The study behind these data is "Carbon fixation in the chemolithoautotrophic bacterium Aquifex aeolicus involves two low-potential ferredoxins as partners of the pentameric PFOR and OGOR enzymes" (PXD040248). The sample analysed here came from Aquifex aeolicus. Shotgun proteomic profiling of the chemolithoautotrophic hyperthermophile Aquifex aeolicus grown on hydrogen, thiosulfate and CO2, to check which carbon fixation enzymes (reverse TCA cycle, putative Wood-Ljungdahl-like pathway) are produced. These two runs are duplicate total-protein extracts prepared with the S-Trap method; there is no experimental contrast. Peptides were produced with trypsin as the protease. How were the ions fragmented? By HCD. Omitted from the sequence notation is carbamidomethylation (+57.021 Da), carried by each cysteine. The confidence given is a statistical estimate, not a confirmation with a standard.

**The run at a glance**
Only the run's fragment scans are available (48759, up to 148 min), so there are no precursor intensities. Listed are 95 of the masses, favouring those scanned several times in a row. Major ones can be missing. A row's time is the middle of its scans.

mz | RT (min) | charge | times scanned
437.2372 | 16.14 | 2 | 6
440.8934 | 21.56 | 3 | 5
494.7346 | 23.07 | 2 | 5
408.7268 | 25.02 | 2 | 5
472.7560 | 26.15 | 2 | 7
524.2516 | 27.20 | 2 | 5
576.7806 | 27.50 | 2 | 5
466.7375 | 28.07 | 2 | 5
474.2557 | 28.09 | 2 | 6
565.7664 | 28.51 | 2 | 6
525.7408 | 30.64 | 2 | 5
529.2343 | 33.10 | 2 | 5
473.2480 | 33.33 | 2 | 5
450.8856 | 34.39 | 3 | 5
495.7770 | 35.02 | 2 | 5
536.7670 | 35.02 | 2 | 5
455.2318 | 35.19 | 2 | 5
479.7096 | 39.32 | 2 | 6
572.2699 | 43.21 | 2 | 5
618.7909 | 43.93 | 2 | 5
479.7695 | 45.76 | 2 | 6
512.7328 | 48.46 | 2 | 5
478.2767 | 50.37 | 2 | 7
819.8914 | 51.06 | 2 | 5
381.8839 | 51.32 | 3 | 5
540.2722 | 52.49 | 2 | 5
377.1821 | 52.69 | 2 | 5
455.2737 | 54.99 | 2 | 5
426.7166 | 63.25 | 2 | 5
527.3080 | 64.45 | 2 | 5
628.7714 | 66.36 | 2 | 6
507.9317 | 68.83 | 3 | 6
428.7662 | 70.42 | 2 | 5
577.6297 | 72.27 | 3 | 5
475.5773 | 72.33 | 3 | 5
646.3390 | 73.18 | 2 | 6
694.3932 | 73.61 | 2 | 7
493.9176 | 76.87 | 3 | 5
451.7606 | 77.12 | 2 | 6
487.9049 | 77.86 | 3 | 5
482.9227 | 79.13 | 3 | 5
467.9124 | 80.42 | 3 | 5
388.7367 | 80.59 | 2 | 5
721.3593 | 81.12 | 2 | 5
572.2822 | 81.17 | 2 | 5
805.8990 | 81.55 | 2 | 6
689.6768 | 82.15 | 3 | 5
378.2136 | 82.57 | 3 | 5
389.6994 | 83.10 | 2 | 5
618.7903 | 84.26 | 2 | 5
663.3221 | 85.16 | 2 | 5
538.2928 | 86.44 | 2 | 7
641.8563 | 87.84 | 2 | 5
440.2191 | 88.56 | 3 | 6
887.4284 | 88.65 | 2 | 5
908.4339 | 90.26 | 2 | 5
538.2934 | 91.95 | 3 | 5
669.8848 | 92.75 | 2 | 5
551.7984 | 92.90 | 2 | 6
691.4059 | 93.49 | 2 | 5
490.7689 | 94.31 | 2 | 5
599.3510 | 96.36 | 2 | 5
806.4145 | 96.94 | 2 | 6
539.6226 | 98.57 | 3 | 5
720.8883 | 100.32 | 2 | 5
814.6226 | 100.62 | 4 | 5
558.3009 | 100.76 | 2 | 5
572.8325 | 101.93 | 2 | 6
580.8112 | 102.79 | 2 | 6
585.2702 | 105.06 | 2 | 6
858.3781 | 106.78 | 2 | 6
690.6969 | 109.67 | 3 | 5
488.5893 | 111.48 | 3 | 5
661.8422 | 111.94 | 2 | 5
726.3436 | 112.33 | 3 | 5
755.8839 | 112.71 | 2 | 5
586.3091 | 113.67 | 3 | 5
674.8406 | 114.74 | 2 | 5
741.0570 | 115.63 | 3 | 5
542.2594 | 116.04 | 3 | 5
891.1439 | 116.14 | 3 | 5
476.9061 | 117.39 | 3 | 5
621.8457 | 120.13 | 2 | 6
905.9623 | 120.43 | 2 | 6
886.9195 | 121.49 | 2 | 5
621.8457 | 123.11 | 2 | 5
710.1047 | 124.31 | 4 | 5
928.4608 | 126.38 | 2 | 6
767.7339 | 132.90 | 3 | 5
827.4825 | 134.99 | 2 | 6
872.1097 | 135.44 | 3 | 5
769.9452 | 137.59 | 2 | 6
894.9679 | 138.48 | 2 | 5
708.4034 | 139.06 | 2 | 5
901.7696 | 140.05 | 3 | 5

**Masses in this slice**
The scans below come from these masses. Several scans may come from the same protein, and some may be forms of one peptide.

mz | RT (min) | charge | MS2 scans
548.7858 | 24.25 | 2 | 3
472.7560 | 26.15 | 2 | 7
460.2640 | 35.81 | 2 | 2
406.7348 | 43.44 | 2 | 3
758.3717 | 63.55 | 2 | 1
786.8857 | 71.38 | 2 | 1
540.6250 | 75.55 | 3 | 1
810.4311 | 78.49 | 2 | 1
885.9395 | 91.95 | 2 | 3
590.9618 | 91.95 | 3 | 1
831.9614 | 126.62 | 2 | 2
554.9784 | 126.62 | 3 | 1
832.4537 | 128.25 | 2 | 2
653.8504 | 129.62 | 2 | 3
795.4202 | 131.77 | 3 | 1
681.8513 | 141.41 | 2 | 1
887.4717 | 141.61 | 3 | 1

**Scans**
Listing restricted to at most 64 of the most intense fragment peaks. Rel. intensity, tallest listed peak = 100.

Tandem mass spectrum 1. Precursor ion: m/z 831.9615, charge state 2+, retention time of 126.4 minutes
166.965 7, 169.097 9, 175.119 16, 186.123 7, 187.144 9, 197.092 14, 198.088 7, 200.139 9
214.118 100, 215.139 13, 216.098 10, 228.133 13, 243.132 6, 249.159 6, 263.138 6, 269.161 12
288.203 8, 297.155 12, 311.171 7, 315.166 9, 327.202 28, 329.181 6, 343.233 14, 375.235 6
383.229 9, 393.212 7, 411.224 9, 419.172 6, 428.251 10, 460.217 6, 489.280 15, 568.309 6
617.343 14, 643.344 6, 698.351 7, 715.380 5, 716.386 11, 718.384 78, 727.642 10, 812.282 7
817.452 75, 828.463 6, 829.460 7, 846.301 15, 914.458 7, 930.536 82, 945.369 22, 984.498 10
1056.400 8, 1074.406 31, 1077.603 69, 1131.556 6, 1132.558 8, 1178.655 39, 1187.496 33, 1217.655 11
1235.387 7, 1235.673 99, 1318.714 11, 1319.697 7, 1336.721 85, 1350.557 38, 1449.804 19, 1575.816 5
Assignment: VNLTGTFLVTQNSLR
ID confidence: 0.99
Other possibilities: nothing close
Peak assignments: 175.119 (y1); 186.123 (a2); 187.144 (internal LT-CO); 197.092 (b2-NH3); 200.139 (internal NL-CO); 214.118 (b2); 215.139 (internal LT); 228.133 (internal NL); 288.203 (y2); 297.155 (internal NSL-H2O); 311.171 (internal NLT-H2O); 315.166 (internal NSL); 327.202 (b3); 329.181 (internal NLT); 375.235 (y3); 411.224 (b4-NH3); 428.251 (b4); 489.280 (y4); 568.309 (b6-H2O); 715.380 (b7-H2O); 718.384 (y6); 817.452 (y7); 828.463 (b8-H2O); 930.536 (y8); 1077.603 (y9); 1178.655 (y10); 1217.655 (y11-H2O); 1235.673 (y11); 1318.714 (y12-H2O); 1319.697 (y12-NH3); 1336.721 (y12); 1449.804 (y13)

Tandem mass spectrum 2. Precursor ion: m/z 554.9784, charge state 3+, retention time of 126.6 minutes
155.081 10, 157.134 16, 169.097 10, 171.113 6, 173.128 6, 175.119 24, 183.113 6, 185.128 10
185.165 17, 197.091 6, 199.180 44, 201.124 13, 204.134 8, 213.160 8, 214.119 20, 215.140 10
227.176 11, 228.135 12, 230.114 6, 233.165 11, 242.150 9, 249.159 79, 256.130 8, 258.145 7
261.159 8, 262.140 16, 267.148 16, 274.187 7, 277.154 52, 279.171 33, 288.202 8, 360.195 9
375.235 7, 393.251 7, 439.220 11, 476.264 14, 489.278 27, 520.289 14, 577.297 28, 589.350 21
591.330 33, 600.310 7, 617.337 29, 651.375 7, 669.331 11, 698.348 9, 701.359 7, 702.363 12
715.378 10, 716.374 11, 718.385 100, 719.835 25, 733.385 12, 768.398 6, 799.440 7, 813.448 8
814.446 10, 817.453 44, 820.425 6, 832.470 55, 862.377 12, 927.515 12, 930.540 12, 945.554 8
The same neutral mass as scan 1, in a different charge state and at about the same time. The peaks in common include that scan's b2, y1, y2, y3, y4, y6, y7 and y8.
Assignment: VNLTGTFLVTQNSLR
ID confidence: 0.99
Other possibilities: nothing close
Peak assignments: 175.119 (y1); 197.091 (b2-NH3); 214.119 (b2); 288.202 (y2); 375.235 (y3); 489.278 (y4); 600.310 (y5-NH3); 617.337 (y5); 701.359 (y6-NH3); 715.378 (b7-H2O); 718.385 (y6); 733.385 (b7); 799.440 (y7-H2O); 817.453 (y7); 930.540 (y8)
Further peaks fit a co-eluting peptide: YLLQALMTR [z=2] - 277.154 (b2); 520.289 (y4); 591.330 (y5); 832.470 (y7); 945.554 (y8)

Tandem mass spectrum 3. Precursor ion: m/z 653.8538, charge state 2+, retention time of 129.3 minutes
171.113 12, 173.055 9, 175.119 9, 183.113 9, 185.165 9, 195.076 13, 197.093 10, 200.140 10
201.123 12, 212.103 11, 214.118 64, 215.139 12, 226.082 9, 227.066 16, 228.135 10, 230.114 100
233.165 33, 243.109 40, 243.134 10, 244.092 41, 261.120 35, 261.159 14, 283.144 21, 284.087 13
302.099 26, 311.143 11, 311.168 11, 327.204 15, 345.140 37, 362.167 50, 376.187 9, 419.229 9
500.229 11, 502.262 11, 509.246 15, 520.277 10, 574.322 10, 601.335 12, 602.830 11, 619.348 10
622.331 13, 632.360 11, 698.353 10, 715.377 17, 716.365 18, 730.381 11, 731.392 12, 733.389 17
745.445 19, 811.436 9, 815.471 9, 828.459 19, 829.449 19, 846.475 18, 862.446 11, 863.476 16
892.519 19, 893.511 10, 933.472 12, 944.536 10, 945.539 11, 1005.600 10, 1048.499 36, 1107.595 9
Compared with scan 1, the neutral mass is about 356.22 Da lighter. Recurring here: scan 1's b2 and b3. Shifted by that mass: that scan's y6 to 362.167 (y3 here), y8 to 574.322 (y5 here).
Assignment: VNLTGTFLVTQN
ID confidence: 0.99
Other possibilities: nothing close
Peak assignments: 197.093 (b2-NH3); 214.118 (b2); 243.109 (y2-H2O); 244.092 (y2-NH3); 261.120 (y2); 327.204 (b3); 345.140 (y3-NH3); 362.167 (y3); 419.229 (internal GTFL); 574.322 (y5); 715.377 (b7-H2O); 716.365 (b7-NH3); 733.389 (b7); 828.459 (b8-H2O); 829.449 (b8-NH3); 846.475 (b8); 862.446 (y8-NH3); 945.539 (b9)

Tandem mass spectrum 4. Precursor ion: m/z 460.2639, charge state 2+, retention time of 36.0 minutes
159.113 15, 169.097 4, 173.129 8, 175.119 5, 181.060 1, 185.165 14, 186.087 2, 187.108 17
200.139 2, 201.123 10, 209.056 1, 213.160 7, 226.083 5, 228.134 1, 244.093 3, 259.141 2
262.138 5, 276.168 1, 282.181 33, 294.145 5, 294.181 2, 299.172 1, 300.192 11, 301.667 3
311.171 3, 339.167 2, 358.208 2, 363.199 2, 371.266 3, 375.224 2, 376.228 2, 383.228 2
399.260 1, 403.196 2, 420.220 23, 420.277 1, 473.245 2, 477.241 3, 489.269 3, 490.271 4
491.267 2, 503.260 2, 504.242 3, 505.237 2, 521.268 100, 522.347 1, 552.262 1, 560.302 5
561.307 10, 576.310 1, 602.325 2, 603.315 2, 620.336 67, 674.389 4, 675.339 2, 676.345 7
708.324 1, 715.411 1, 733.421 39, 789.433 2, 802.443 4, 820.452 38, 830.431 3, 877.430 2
Assignment: VSLVTGSTR
ID confidence: 0.99
Other possibilities: nothing close
Peak assignments: 159.113 (a2); 169.097 (b2-H2O); 173.129 (internal SL-CO); 175.119 (y1); 185.165 (internal LV-CO); 187.108 (b2); 201.123 (internal SL); 213.160 (internal LV); 259.141 (y2-NH3); 276.168 (y2); 282.181 (b3-H2O); 300.192 (b3); 301.667 (y6-H2O++); 358.208 (y7-H2O++); 363.199 (y3); 371.266 (a4); 399.260 (b4); 403.196 (y4-NH3); 420.220 (y4); 503.260 (y5-H2O); 504.242 (y5-NH3); 521.268 (y5); 602.325 (y6-H2O); 603.315 (y6-NH3); 620.336 (y6); 715.411 (y7-H2O); 733.421 (y7); 802.443 (y8-H2O); 820.452 (y8)

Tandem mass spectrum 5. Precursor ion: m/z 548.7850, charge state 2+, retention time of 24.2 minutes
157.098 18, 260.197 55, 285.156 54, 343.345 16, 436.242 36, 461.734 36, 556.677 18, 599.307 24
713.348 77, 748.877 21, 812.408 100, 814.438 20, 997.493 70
Assignment: VGQVNYSTTK
ID confidence: 0.99
Other possibilities: nothing close
Peak assignments: 157.098 (b2); 285.156 (b3); 436.242 (y4); 461.734 (y8-H2O++); 599.307 (y5); 713.348 (y6); 997.493 (y9)

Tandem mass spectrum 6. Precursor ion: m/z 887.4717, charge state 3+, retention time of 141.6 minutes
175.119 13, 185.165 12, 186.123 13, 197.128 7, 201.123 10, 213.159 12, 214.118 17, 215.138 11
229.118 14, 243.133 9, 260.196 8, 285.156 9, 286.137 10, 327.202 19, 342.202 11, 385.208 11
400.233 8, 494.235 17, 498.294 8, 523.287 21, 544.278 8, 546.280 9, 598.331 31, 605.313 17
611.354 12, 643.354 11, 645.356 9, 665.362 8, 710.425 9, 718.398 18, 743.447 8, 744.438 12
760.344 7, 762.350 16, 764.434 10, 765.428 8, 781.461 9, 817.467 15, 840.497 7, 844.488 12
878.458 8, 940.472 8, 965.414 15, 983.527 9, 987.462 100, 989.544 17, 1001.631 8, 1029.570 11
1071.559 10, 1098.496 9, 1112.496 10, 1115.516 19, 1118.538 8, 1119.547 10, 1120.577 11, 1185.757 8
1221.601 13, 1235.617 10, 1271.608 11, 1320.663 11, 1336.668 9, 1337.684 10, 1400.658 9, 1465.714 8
Assignment: NVLVNAVAPGFIETDMTAVLSEEIK
ID confidence: 0.90
Other possibilities: nothing close
Peak assignments: 186.123 (a2); 214.118 (b2); 260.196 (y2); 285.156 (internal VNA); 327.202 (b3); 400.233 (y7-H2O++); 523.287 (b5-NH3); 544.278 (internal PGFIE); 605.313 (y5); 611.354 (b6); 710.425 (b7); 718.398 (y6); 764.434 (b8-NH3); 781.461 (b8); 817.467 (y7); 940.472 (y17++); 989.544 (y9); 1120.577 (y10); 1235.617 (y11); 1336.668 (y12); 1465.714 (y13)

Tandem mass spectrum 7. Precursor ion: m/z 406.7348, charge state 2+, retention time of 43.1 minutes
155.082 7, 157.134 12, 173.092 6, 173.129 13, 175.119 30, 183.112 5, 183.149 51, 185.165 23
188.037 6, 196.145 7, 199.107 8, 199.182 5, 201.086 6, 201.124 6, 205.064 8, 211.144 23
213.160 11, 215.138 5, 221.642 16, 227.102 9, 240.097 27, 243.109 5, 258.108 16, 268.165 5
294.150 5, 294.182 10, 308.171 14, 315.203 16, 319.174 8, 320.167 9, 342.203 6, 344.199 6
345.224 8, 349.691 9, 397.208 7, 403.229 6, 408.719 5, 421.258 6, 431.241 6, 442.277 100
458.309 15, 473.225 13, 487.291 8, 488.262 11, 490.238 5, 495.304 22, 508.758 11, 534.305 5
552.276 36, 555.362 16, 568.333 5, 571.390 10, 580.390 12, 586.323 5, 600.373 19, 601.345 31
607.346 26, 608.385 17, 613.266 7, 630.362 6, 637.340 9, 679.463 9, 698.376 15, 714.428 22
Assignment: EQIPLGR
ID confidence: 0.95
Other possibilities: nothing close
Peak assignments: 175.119 (y1); 221.642 (y4++); 240.097 (b2-H2O); 258.108 (b2); 268.165 (internal PLG); 345.224 (y3); 442.277 (y4); 555.362 (y5)

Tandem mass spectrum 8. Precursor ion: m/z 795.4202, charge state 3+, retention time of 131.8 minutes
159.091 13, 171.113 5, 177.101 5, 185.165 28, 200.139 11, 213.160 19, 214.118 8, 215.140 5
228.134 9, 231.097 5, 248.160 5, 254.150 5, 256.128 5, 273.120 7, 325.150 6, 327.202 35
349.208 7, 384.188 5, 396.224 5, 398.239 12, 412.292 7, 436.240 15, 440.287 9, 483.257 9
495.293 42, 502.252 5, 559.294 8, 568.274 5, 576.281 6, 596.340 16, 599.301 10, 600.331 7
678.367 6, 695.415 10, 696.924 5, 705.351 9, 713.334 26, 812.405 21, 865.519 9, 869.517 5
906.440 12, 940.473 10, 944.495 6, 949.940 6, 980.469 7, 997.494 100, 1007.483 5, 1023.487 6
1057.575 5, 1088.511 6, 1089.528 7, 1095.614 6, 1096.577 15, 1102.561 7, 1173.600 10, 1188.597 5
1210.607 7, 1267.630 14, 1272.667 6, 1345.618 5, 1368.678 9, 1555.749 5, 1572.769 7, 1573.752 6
Compared with scan 5, the neutral mass is about 1287.68 Da heavier. Shared peaks include that scan's y4, y5 and y9.
Assignment: IVNISSVVGFTGNVGQVNYSTTK
ID confidence: 0.99
Other possibilities: nothing close
Peak assignments: 185.165 (a2); 200.139 (internal NI-CO); 213.160 (b2); 214.118 (internal VN); 228.134 (internal NI); 248.160 (y2); 273.120 (internal TGN); 327.202 (b3); 349.208 (y3); 412.292 (a4); 436.240 (y4); 440.287 (b4); 596.340 (b6-H2O); 599.301 (y5); 695.415 (b7-H2O); 869.517 (b9); 940.473 (y8); 980.469 (y9-NH3); 997.494 (y9); 1210.607 (y11); 1267.630 (y12); 1368.678 (y13); 1555.749 (y15-NH3); 1572.769 (y15)

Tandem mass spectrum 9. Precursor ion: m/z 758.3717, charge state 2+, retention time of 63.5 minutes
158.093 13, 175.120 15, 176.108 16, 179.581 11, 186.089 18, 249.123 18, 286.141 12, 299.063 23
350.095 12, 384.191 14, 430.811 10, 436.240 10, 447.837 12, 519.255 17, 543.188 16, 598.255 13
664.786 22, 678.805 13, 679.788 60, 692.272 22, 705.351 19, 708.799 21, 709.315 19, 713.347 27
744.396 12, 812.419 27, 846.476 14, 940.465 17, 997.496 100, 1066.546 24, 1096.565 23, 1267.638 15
Compared with scan 5, the neutral mass is about 419.17 Da heavier. The peaks in common include that scan's y4, y6 and y9.
Assignment: FTGNVGQVNYSTTK
ID confidence: 0.99
Other possibilities: nothing close
Peak assignments: 249.123 (b2); 436.240 (y4); 519.255 (b5); 713.347 (y6); 812.419 (y7); 997.496 (y9); 1096.565 (y10); 1267.638 (y12)

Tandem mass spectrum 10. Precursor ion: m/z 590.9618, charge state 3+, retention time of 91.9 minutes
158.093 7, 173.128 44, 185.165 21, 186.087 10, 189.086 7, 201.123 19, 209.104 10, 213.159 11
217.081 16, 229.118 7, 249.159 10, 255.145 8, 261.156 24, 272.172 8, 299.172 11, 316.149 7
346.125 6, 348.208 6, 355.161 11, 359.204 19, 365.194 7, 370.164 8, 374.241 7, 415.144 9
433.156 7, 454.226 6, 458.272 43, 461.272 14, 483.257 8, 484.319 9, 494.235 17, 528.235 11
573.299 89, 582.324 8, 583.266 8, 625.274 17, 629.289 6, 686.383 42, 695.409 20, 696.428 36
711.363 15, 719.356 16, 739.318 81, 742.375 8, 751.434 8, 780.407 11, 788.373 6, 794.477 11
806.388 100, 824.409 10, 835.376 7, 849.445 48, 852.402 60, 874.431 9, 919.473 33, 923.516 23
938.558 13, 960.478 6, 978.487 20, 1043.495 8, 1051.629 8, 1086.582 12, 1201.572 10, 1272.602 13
Assignment: AHGVEMNLLSEESINK
ID confidence: 0.99
Other possibilities: nothing close
Peak assignments: 173.128 (internal LS-CO); 189.086 (internal SE-CO); 201.123 (internal LS); 209.104 (b2); 217.081 (internal SE); 229.118 (internal VE); 261.156 (y2); 346.125 (internal SEE); 365.194 (b4); 370.164 (b7++); 374.241 (y3); 433.156 (internal SEES); 461.272 (y4); 494.235 (b5); 625.274 (b6); 719.356 (y6); 739.318 (b7); 788.373 (y7-H2O); 806.388 (y7); 824.409 (a8); 835.376 (b8-NH3); 852.402 (b8); 919.473 (y8)
Further peaks fit a co-eluting peptide: LVKPEQVEYIDVSPR [z=3] - 213.159 (b2); 272.172 (y2); 359.204 (y3); 458.272 (y4); 573.299 (y5); 686.383 (y6); 695.409 (b6); 794.477 (b7); 849.445 (y7); 923.516 (b8); 978.487 (y8); 1086.582 (b9)

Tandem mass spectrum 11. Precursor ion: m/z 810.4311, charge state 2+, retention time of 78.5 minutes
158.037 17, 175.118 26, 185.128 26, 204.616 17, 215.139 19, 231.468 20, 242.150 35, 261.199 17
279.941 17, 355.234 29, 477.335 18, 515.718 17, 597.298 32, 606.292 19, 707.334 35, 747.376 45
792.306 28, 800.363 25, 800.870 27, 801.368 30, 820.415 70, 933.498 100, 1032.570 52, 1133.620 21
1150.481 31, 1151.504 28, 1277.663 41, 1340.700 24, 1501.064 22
Assignment: LASAGSTVIITGTSGER
ID confidence: 0.99
Other possibilities: nothing close
Peak assignments: 175.118 (y1); 185.128 (b2); 215.139 (internal IT); 606.292 (y6); 707.334 (y7); 820.415 (y8); 933.498 (y9); 1032.570 (y10); 1133.620 (y11); 1277.663 (y13)

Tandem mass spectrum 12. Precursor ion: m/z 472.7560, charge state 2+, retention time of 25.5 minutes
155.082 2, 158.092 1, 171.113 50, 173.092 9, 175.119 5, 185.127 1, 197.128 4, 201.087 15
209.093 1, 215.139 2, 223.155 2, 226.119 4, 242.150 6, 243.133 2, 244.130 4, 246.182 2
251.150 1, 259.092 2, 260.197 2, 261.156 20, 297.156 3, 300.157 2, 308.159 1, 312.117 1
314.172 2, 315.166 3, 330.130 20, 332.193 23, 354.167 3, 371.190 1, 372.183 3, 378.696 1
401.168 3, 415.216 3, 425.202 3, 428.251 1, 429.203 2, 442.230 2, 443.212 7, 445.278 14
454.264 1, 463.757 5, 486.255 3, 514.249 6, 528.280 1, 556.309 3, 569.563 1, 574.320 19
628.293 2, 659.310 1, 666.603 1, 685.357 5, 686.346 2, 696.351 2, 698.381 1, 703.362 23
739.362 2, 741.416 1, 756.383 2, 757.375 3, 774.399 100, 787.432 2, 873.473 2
Assignment: AVAEEIANK
ID confidence: 0.99
Other possibilities: nothing close
Peak assignments: 171.113 (b2); 173.092 (internal AE-CO); 185.127 (internal IA); 201.087 (internal AE); 215.139 (internal EI-CO); 242.150 (b3); 243.133 (internal EI); 244.130 (y2-NH3); 259.092 (internal EE); 261.156 (y2); 300.157 (internal VAE); 312.117 (internal AEE-H2O); 314.172 (internal EIA); 315.166 (y3-NH3); 330.130 (internal AEE); 332.193 (y3); 371.190 (b4); 378.696 (y7-H2O++); 428.251 (y4-NH3); 443.212 (internal AEEI); 445.278 (y4); 556.309 (y5-H2O); 574.320 (y5); 685.357 (y6-H2O); 703.362 (y6); 756.383 (y7-H2O); 757.375 (y7-NH3); 774.399 (y7); 873.473 (y8)

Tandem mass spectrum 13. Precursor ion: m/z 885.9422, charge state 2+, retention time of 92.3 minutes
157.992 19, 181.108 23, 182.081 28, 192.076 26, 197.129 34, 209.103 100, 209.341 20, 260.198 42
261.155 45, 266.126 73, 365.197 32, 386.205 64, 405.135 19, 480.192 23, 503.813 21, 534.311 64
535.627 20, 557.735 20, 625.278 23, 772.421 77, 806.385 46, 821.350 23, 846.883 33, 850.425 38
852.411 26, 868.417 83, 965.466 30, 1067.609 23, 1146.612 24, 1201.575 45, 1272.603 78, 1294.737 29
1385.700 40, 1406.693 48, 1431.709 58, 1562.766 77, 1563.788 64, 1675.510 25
The same neutral mass as scan 10, at another charge and at about the same time. Recurring here: that scan's b2, b4, b6, b8, y2 and y7.
Assignment: AHGVEMNLLSEESINK
ID confidence: 0.99
Other possibilities: nothing close
Peak assignments: 181.108 (a2); 209.103 (b2); 261.155 (y2); 266.126 (b3); 365.197 (b4); 625.278 (b6); 806.385 (y7); 850.425 (y15++); 852.411 (b8); 1146.612 (y10); 1406.693 (y12); 1562.766 (y14)

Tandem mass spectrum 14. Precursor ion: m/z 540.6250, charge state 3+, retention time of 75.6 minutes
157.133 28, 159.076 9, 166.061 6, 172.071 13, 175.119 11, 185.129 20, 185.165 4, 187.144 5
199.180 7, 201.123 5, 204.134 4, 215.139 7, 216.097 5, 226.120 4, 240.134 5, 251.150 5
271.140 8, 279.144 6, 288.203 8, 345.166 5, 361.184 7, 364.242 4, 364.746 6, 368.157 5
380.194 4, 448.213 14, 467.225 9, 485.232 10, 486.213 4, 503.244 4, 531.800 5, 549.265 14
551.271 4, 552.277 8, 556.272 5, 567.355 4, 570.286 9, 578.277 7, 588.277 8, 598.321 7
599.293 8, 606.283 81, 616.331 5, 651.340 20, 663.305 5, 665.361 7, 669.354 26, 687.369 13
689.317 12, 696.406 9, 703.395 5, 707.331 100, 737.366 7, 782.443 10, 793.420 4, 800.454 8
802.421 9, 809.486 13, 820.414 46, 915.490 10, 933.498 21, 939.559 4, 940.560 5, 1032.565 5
The same neutral mass as scan 11, in a different charge state, but 3 min earlier. Shared peaks include that scan's b2, y1, y6, y7, y8, y9 and y10.
Assignment: LASAGSTVIITGTSGER
ID confidence: 0.99
Other possibilities: nothing close
Peak assignments: 157.133 (a2); 159.076 (internal AS); 175.119 (y1); 185.129 (b2); 187.144 (internal IT-CO); 201.123 (internal TV); 215.139 (internal IT); 216.097 (y4-NH3++); 345.166 (y7-H2O++); 361.184 (y3); 448.213 (y4); 549.265 (y5); 570.286 (b7-H2O); 588.277 (y6-H2O); 606.283 (y6); 669.354 (b8-H2O); 687.369 (b8); 689.317 (y7-H2O); 707.331 (y7); 782.443 (b9-H2O); 800.454 (b9); 820.414 (y8); 915.490 (y9-H2O); 933.498 (y9); 1032.565 (y10)

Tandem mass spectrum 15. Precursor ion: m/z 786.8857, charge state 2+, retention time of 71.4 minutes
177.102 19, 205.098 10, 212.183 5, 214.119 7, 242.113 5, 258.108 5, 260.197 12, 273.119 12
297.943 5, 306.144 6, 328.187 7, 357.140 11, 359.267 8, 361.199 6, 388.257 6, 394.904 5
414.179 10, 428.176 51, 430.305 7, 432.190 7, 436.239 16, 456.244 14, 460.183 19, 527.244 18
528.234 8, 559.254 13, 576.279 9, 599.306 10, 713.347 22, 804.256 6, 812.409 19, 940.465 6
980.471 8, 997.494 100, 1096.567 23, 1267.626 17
Relative to scan 9, the neutral mass is about 57.03 Da heavier. Shared peaks include that scan's y4, y6, y7, y9, y10 and y12. Moved by the same mass: that scan's b2 to 306.144 (b3 here), b5 to 576.279 (b6 here).
Assignment: GFTGNVGQVNYSTTK
ID confidence: 0.99
Other possibilities: nothing close
Peak assignments: 177.102 (a2); 205.098 (b2); 214.119 (internal NV); 273.119 (internal TGN); 306.144 (b3); 436.239 (y4); 460.183 (b5-NH3); 559.254 (b6-NH3); 576.279 (b6); 599.306 (y5); 713.347 (y6); 812.409 (y7); 940.465 (y8); 980.471 (y9-NH3); 997.494 (y9); 1096.567 (y10); 1267.626 (y12)

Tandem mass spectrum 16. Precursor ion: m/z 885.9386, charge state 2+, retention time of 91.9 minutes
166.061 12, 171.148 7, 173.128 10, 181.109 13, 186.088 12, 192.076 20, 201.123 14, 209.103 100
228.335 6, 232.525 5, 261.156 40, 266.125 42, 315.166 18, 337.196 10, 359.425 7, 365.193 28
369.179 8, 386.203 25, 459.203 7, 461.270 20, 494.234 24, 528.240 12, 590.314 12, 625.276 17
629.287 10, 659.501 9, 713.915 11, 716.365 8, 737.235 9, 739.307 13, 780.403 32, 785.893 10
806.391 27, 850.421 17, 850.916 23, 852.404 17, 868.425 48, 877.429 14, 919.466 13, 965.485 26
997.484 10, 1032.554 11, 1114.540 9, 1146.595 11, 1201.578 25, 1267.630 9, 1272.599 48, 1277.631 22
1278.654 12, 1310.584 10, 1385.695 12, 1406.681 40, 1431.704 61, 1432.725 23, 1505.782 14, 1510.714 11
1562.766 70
The same neutral mass as scan 10, in a different charge state and at about the same time. Recurring here: that scan's b5, b6, b7, b8, y2, y4, y7 and y8.
Assignment: AHGVEMNLLSEESINK
ID confidence: 0.99
Other possibilities: nothing close
Peak assignments: 173.128 (internal LS-CO); 181.109 (a2); 201.123 (internal LS); 209.103 (b2); 261.156 (y2); 266.125 (b3); 315.166 (internal SIN); 337.196 (a4); 365.193 (b4); 461.270 (y4); 494.234 (b5); 590.314 (y5); 625.276 (b6); 739.307 (b7); 806.391 (y7); 850.421 (y15++); 850.916 (y15++ iso1); 852.404 (b8); 877.429 (p-NH3++); 919.466 (y8); 965.485 (b9); 1032.554 (y9); 1146.595 (y10); 1277.631 (y11); 1310.584 (b12); 1406.681 (y12); 1510.714 (b14); 1562.766 (y14)

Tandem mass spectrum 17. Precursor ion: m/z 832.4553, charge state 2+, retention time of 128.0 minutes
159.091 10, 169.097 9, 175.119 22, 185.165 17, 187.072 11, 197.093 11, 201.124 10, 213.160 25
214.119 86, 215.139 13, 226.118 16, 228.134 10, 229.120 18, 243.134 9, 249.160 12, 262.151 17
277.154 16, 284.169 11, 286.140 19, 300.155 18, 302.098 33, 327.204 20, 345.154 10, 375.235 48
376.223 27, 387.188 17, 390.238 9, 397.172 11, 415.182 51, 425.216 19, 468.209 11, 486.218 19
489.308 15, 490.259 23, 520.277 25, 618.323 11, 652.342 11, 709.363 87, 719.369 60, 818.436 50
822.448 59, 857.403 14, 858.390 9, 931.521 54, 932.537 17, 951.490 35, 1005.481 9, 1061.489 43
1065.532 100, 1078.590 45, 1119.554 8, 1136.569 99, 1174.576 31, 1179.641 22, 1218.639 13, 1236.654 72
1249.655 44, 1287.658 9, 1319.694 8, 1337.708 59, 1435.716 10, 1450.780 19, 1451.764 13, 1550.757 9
Relative to scan 2, this peptide measures about 0.98 Da heavier. Recurring here: scan 2's b2, y1 and y3. Moved by the same mass: scan 2's y4 to 490.259, y5 to 618.323, y6 to 719.369, y7 to 818.436, y8 to 931.521.
Assignment: VNLTGTFLVTQN[+0.9840]SLR
ID confidence: 0.98
Other possibilities: nothing close
Peak assignments: 175.119 (y1); 197.093 (b2-NH3); 214.119 (b2); 327.204 (b3); 375.235 (y3); 490.259 (y4); 618.323 (y5); 719.369 (y6); 818.436 (y7); 931.521 (y8); 1078.590 (y9); 1179.641 (y10); 1218.639 (y11-H2O); 1236.654 (y11); 1319.694 (y12-H2O); 1337.708 (y12); 1450.780 (y13)

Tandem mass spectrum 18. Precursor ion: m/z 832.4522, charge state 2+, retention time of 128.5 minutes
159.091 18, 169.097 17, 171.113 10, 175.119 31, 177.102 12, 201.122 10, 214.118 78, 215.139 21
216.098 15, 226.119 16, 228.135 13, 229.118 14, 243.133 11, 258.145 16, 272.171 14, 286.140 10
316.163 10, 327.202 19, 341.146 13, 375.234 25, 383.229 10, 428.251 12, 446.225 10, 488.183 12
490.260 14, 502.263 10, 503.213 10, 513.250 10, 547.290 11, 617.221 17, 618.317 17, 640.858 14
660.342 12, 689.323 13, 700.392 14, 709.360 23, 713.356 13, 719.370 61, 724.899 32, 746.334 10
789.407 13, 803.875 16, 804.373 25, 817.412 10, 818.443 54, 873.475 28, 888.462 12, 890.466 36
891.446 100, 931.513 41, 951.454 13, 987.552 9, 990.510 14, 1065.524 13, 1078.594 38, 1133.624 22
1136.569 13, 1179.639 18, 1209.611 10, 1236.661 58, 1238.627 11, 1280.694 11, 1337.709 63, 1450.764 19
The same precursor as scan 17 and at about the same time. Recurring here: that scan's y6, y7, y8, y9, y10, y11, y12 and y13.
Assignment: VNLTGTFLVTQN[+0.9840]SLR
ID confidence: 0.98
Other possibilities: nothing close
Peak assignments: 175.119 (y1); 201.122 (internal VT); 214.118 (b2); 215.139 (internal LT); 228.135 (internal NL); 327.202 (b3); 375.234 (y3); 428.251 (b4); 490.260 (y4); 618.317 (y5); 660.342 (y12-H2O++); 719.370 (y6); 818.443 (y7); 931.513 (y8); 1078.594 (y9); 1179.639 (y10); 1236.661 (y11); 1337.709 (y12); 1450.764 (y13)

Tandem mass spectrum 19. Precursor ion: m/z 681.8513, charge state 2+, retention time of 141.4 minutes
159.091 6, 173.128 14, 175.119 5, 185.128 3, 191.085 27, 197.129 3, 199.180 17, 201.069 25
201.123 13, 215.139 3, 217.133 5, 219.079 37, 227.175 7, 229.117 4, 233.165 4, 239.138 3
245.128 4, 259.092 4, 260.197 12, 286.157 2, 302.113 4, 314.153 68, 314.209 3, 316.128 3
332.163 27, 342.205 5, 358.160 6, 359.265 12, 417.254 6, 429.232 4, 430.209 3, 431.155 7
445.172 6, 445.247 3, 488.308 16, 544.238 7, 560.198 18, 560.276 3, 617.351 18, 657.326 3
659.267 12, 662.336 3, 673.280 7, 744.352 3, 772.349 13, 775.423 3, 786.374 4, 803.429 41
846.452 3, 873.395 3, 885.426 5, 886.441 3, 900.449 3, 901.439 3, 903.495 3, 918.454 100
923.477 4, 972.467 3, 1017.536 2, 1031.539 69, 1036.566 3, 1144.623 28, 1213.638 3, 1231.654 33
Assignment: MSLLDWEEVLK
ID confidence: 0.99
Other possibilities: nothing close
Peak assignments: 159.091 (W immonium); 173.128 (internal SL-CO); 191.085 (a2); 199.180 (internal LL-CO); 201.069 (b2-H2O); 201.123 (internal SL); 219.079 (b2); 227.175 (internal LL); 229.117 (internal LD); 259.092 (internal EE); 260.197 (y2); 302.113 (internal DW); 314.153 (b3-H2O); 314.209 (internal SLL); 316.128 (internal WE); 332.163 (b3); 358.160 (internal EEV); 359.265 (y3); 417.254 (a4); 429.232 (internal SLLD); 431.155 (internal DWE); 445.172 (internal WEE); 445.247 (b4); 488.308 (y4); 544.238 (internal LDWE); 560.198 (internal DWEE); 560.276 (b5); 617.351 (y5); 803.429 (y6); 900.449 (y7-H2O); 918.454 (y7); 1031.539 (y8); 1144.623 (y9); 1213.638 (y10-H2O); 1231.654 (y10)

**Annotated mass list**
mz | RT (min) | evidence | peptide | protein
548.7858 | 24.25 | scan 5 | VGQVNYSTTK | fabG
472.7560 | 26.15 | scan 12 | AVAEEIANK | fabG
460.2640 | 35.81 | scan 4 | VSLVTGSTR | fabG
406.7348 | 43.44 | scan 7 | EQIPLGR | fabG
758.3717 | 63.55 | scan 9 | FTGNVGQVNYSTTK | fabG
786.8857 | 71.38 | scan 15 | GFTGNVGQVNYSTTK | fabG
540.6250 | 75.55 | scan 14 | LASAGSTVIITGTSGER | fabG
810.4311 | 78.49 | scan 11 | LASAGSTVIITGTSGER | fabG
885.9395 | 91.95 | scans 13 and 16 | AHGVEMNLLSEESINK | fabG
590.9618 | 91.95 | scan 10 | AHGVEMNLLSEESINK | fabG
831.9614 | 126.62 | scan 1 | VNLTGTFLVTQNSLR | fabG
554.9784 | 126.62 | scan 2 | VNLTGTFLVTQNSLR | fabG
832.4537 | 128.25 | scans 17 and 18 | VNLTGTFLVTQN[+0.9840]SLR | fabG
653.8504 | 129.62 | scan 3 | VNLTGTFLVTQN | fabG
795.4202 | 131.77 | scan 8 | IVNISSVVGFTGNVGQVNYSTTK | fabG
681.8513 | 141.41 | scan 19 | MSLLDWEEVLK | fabG
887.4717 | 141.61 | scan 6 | NVLVNAVAPGFIETDMTAVLSEEIK | fabG

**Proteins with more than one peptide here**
- Scans 1, 2, 3, 4, 5, 6, 7, 8, 9, 10, 11, 12, 13, 14, 15, 16, 17, 18 and 19: 13 peptides of 3-oxoacyl-[acyl-carrier-protein] reductase FabG (fabG, O67610). These scans cover residues 9-17, 27-43, 46-54, 59-74, 104-129, 139-161, 179-203 and 208-214 of its 248 residues.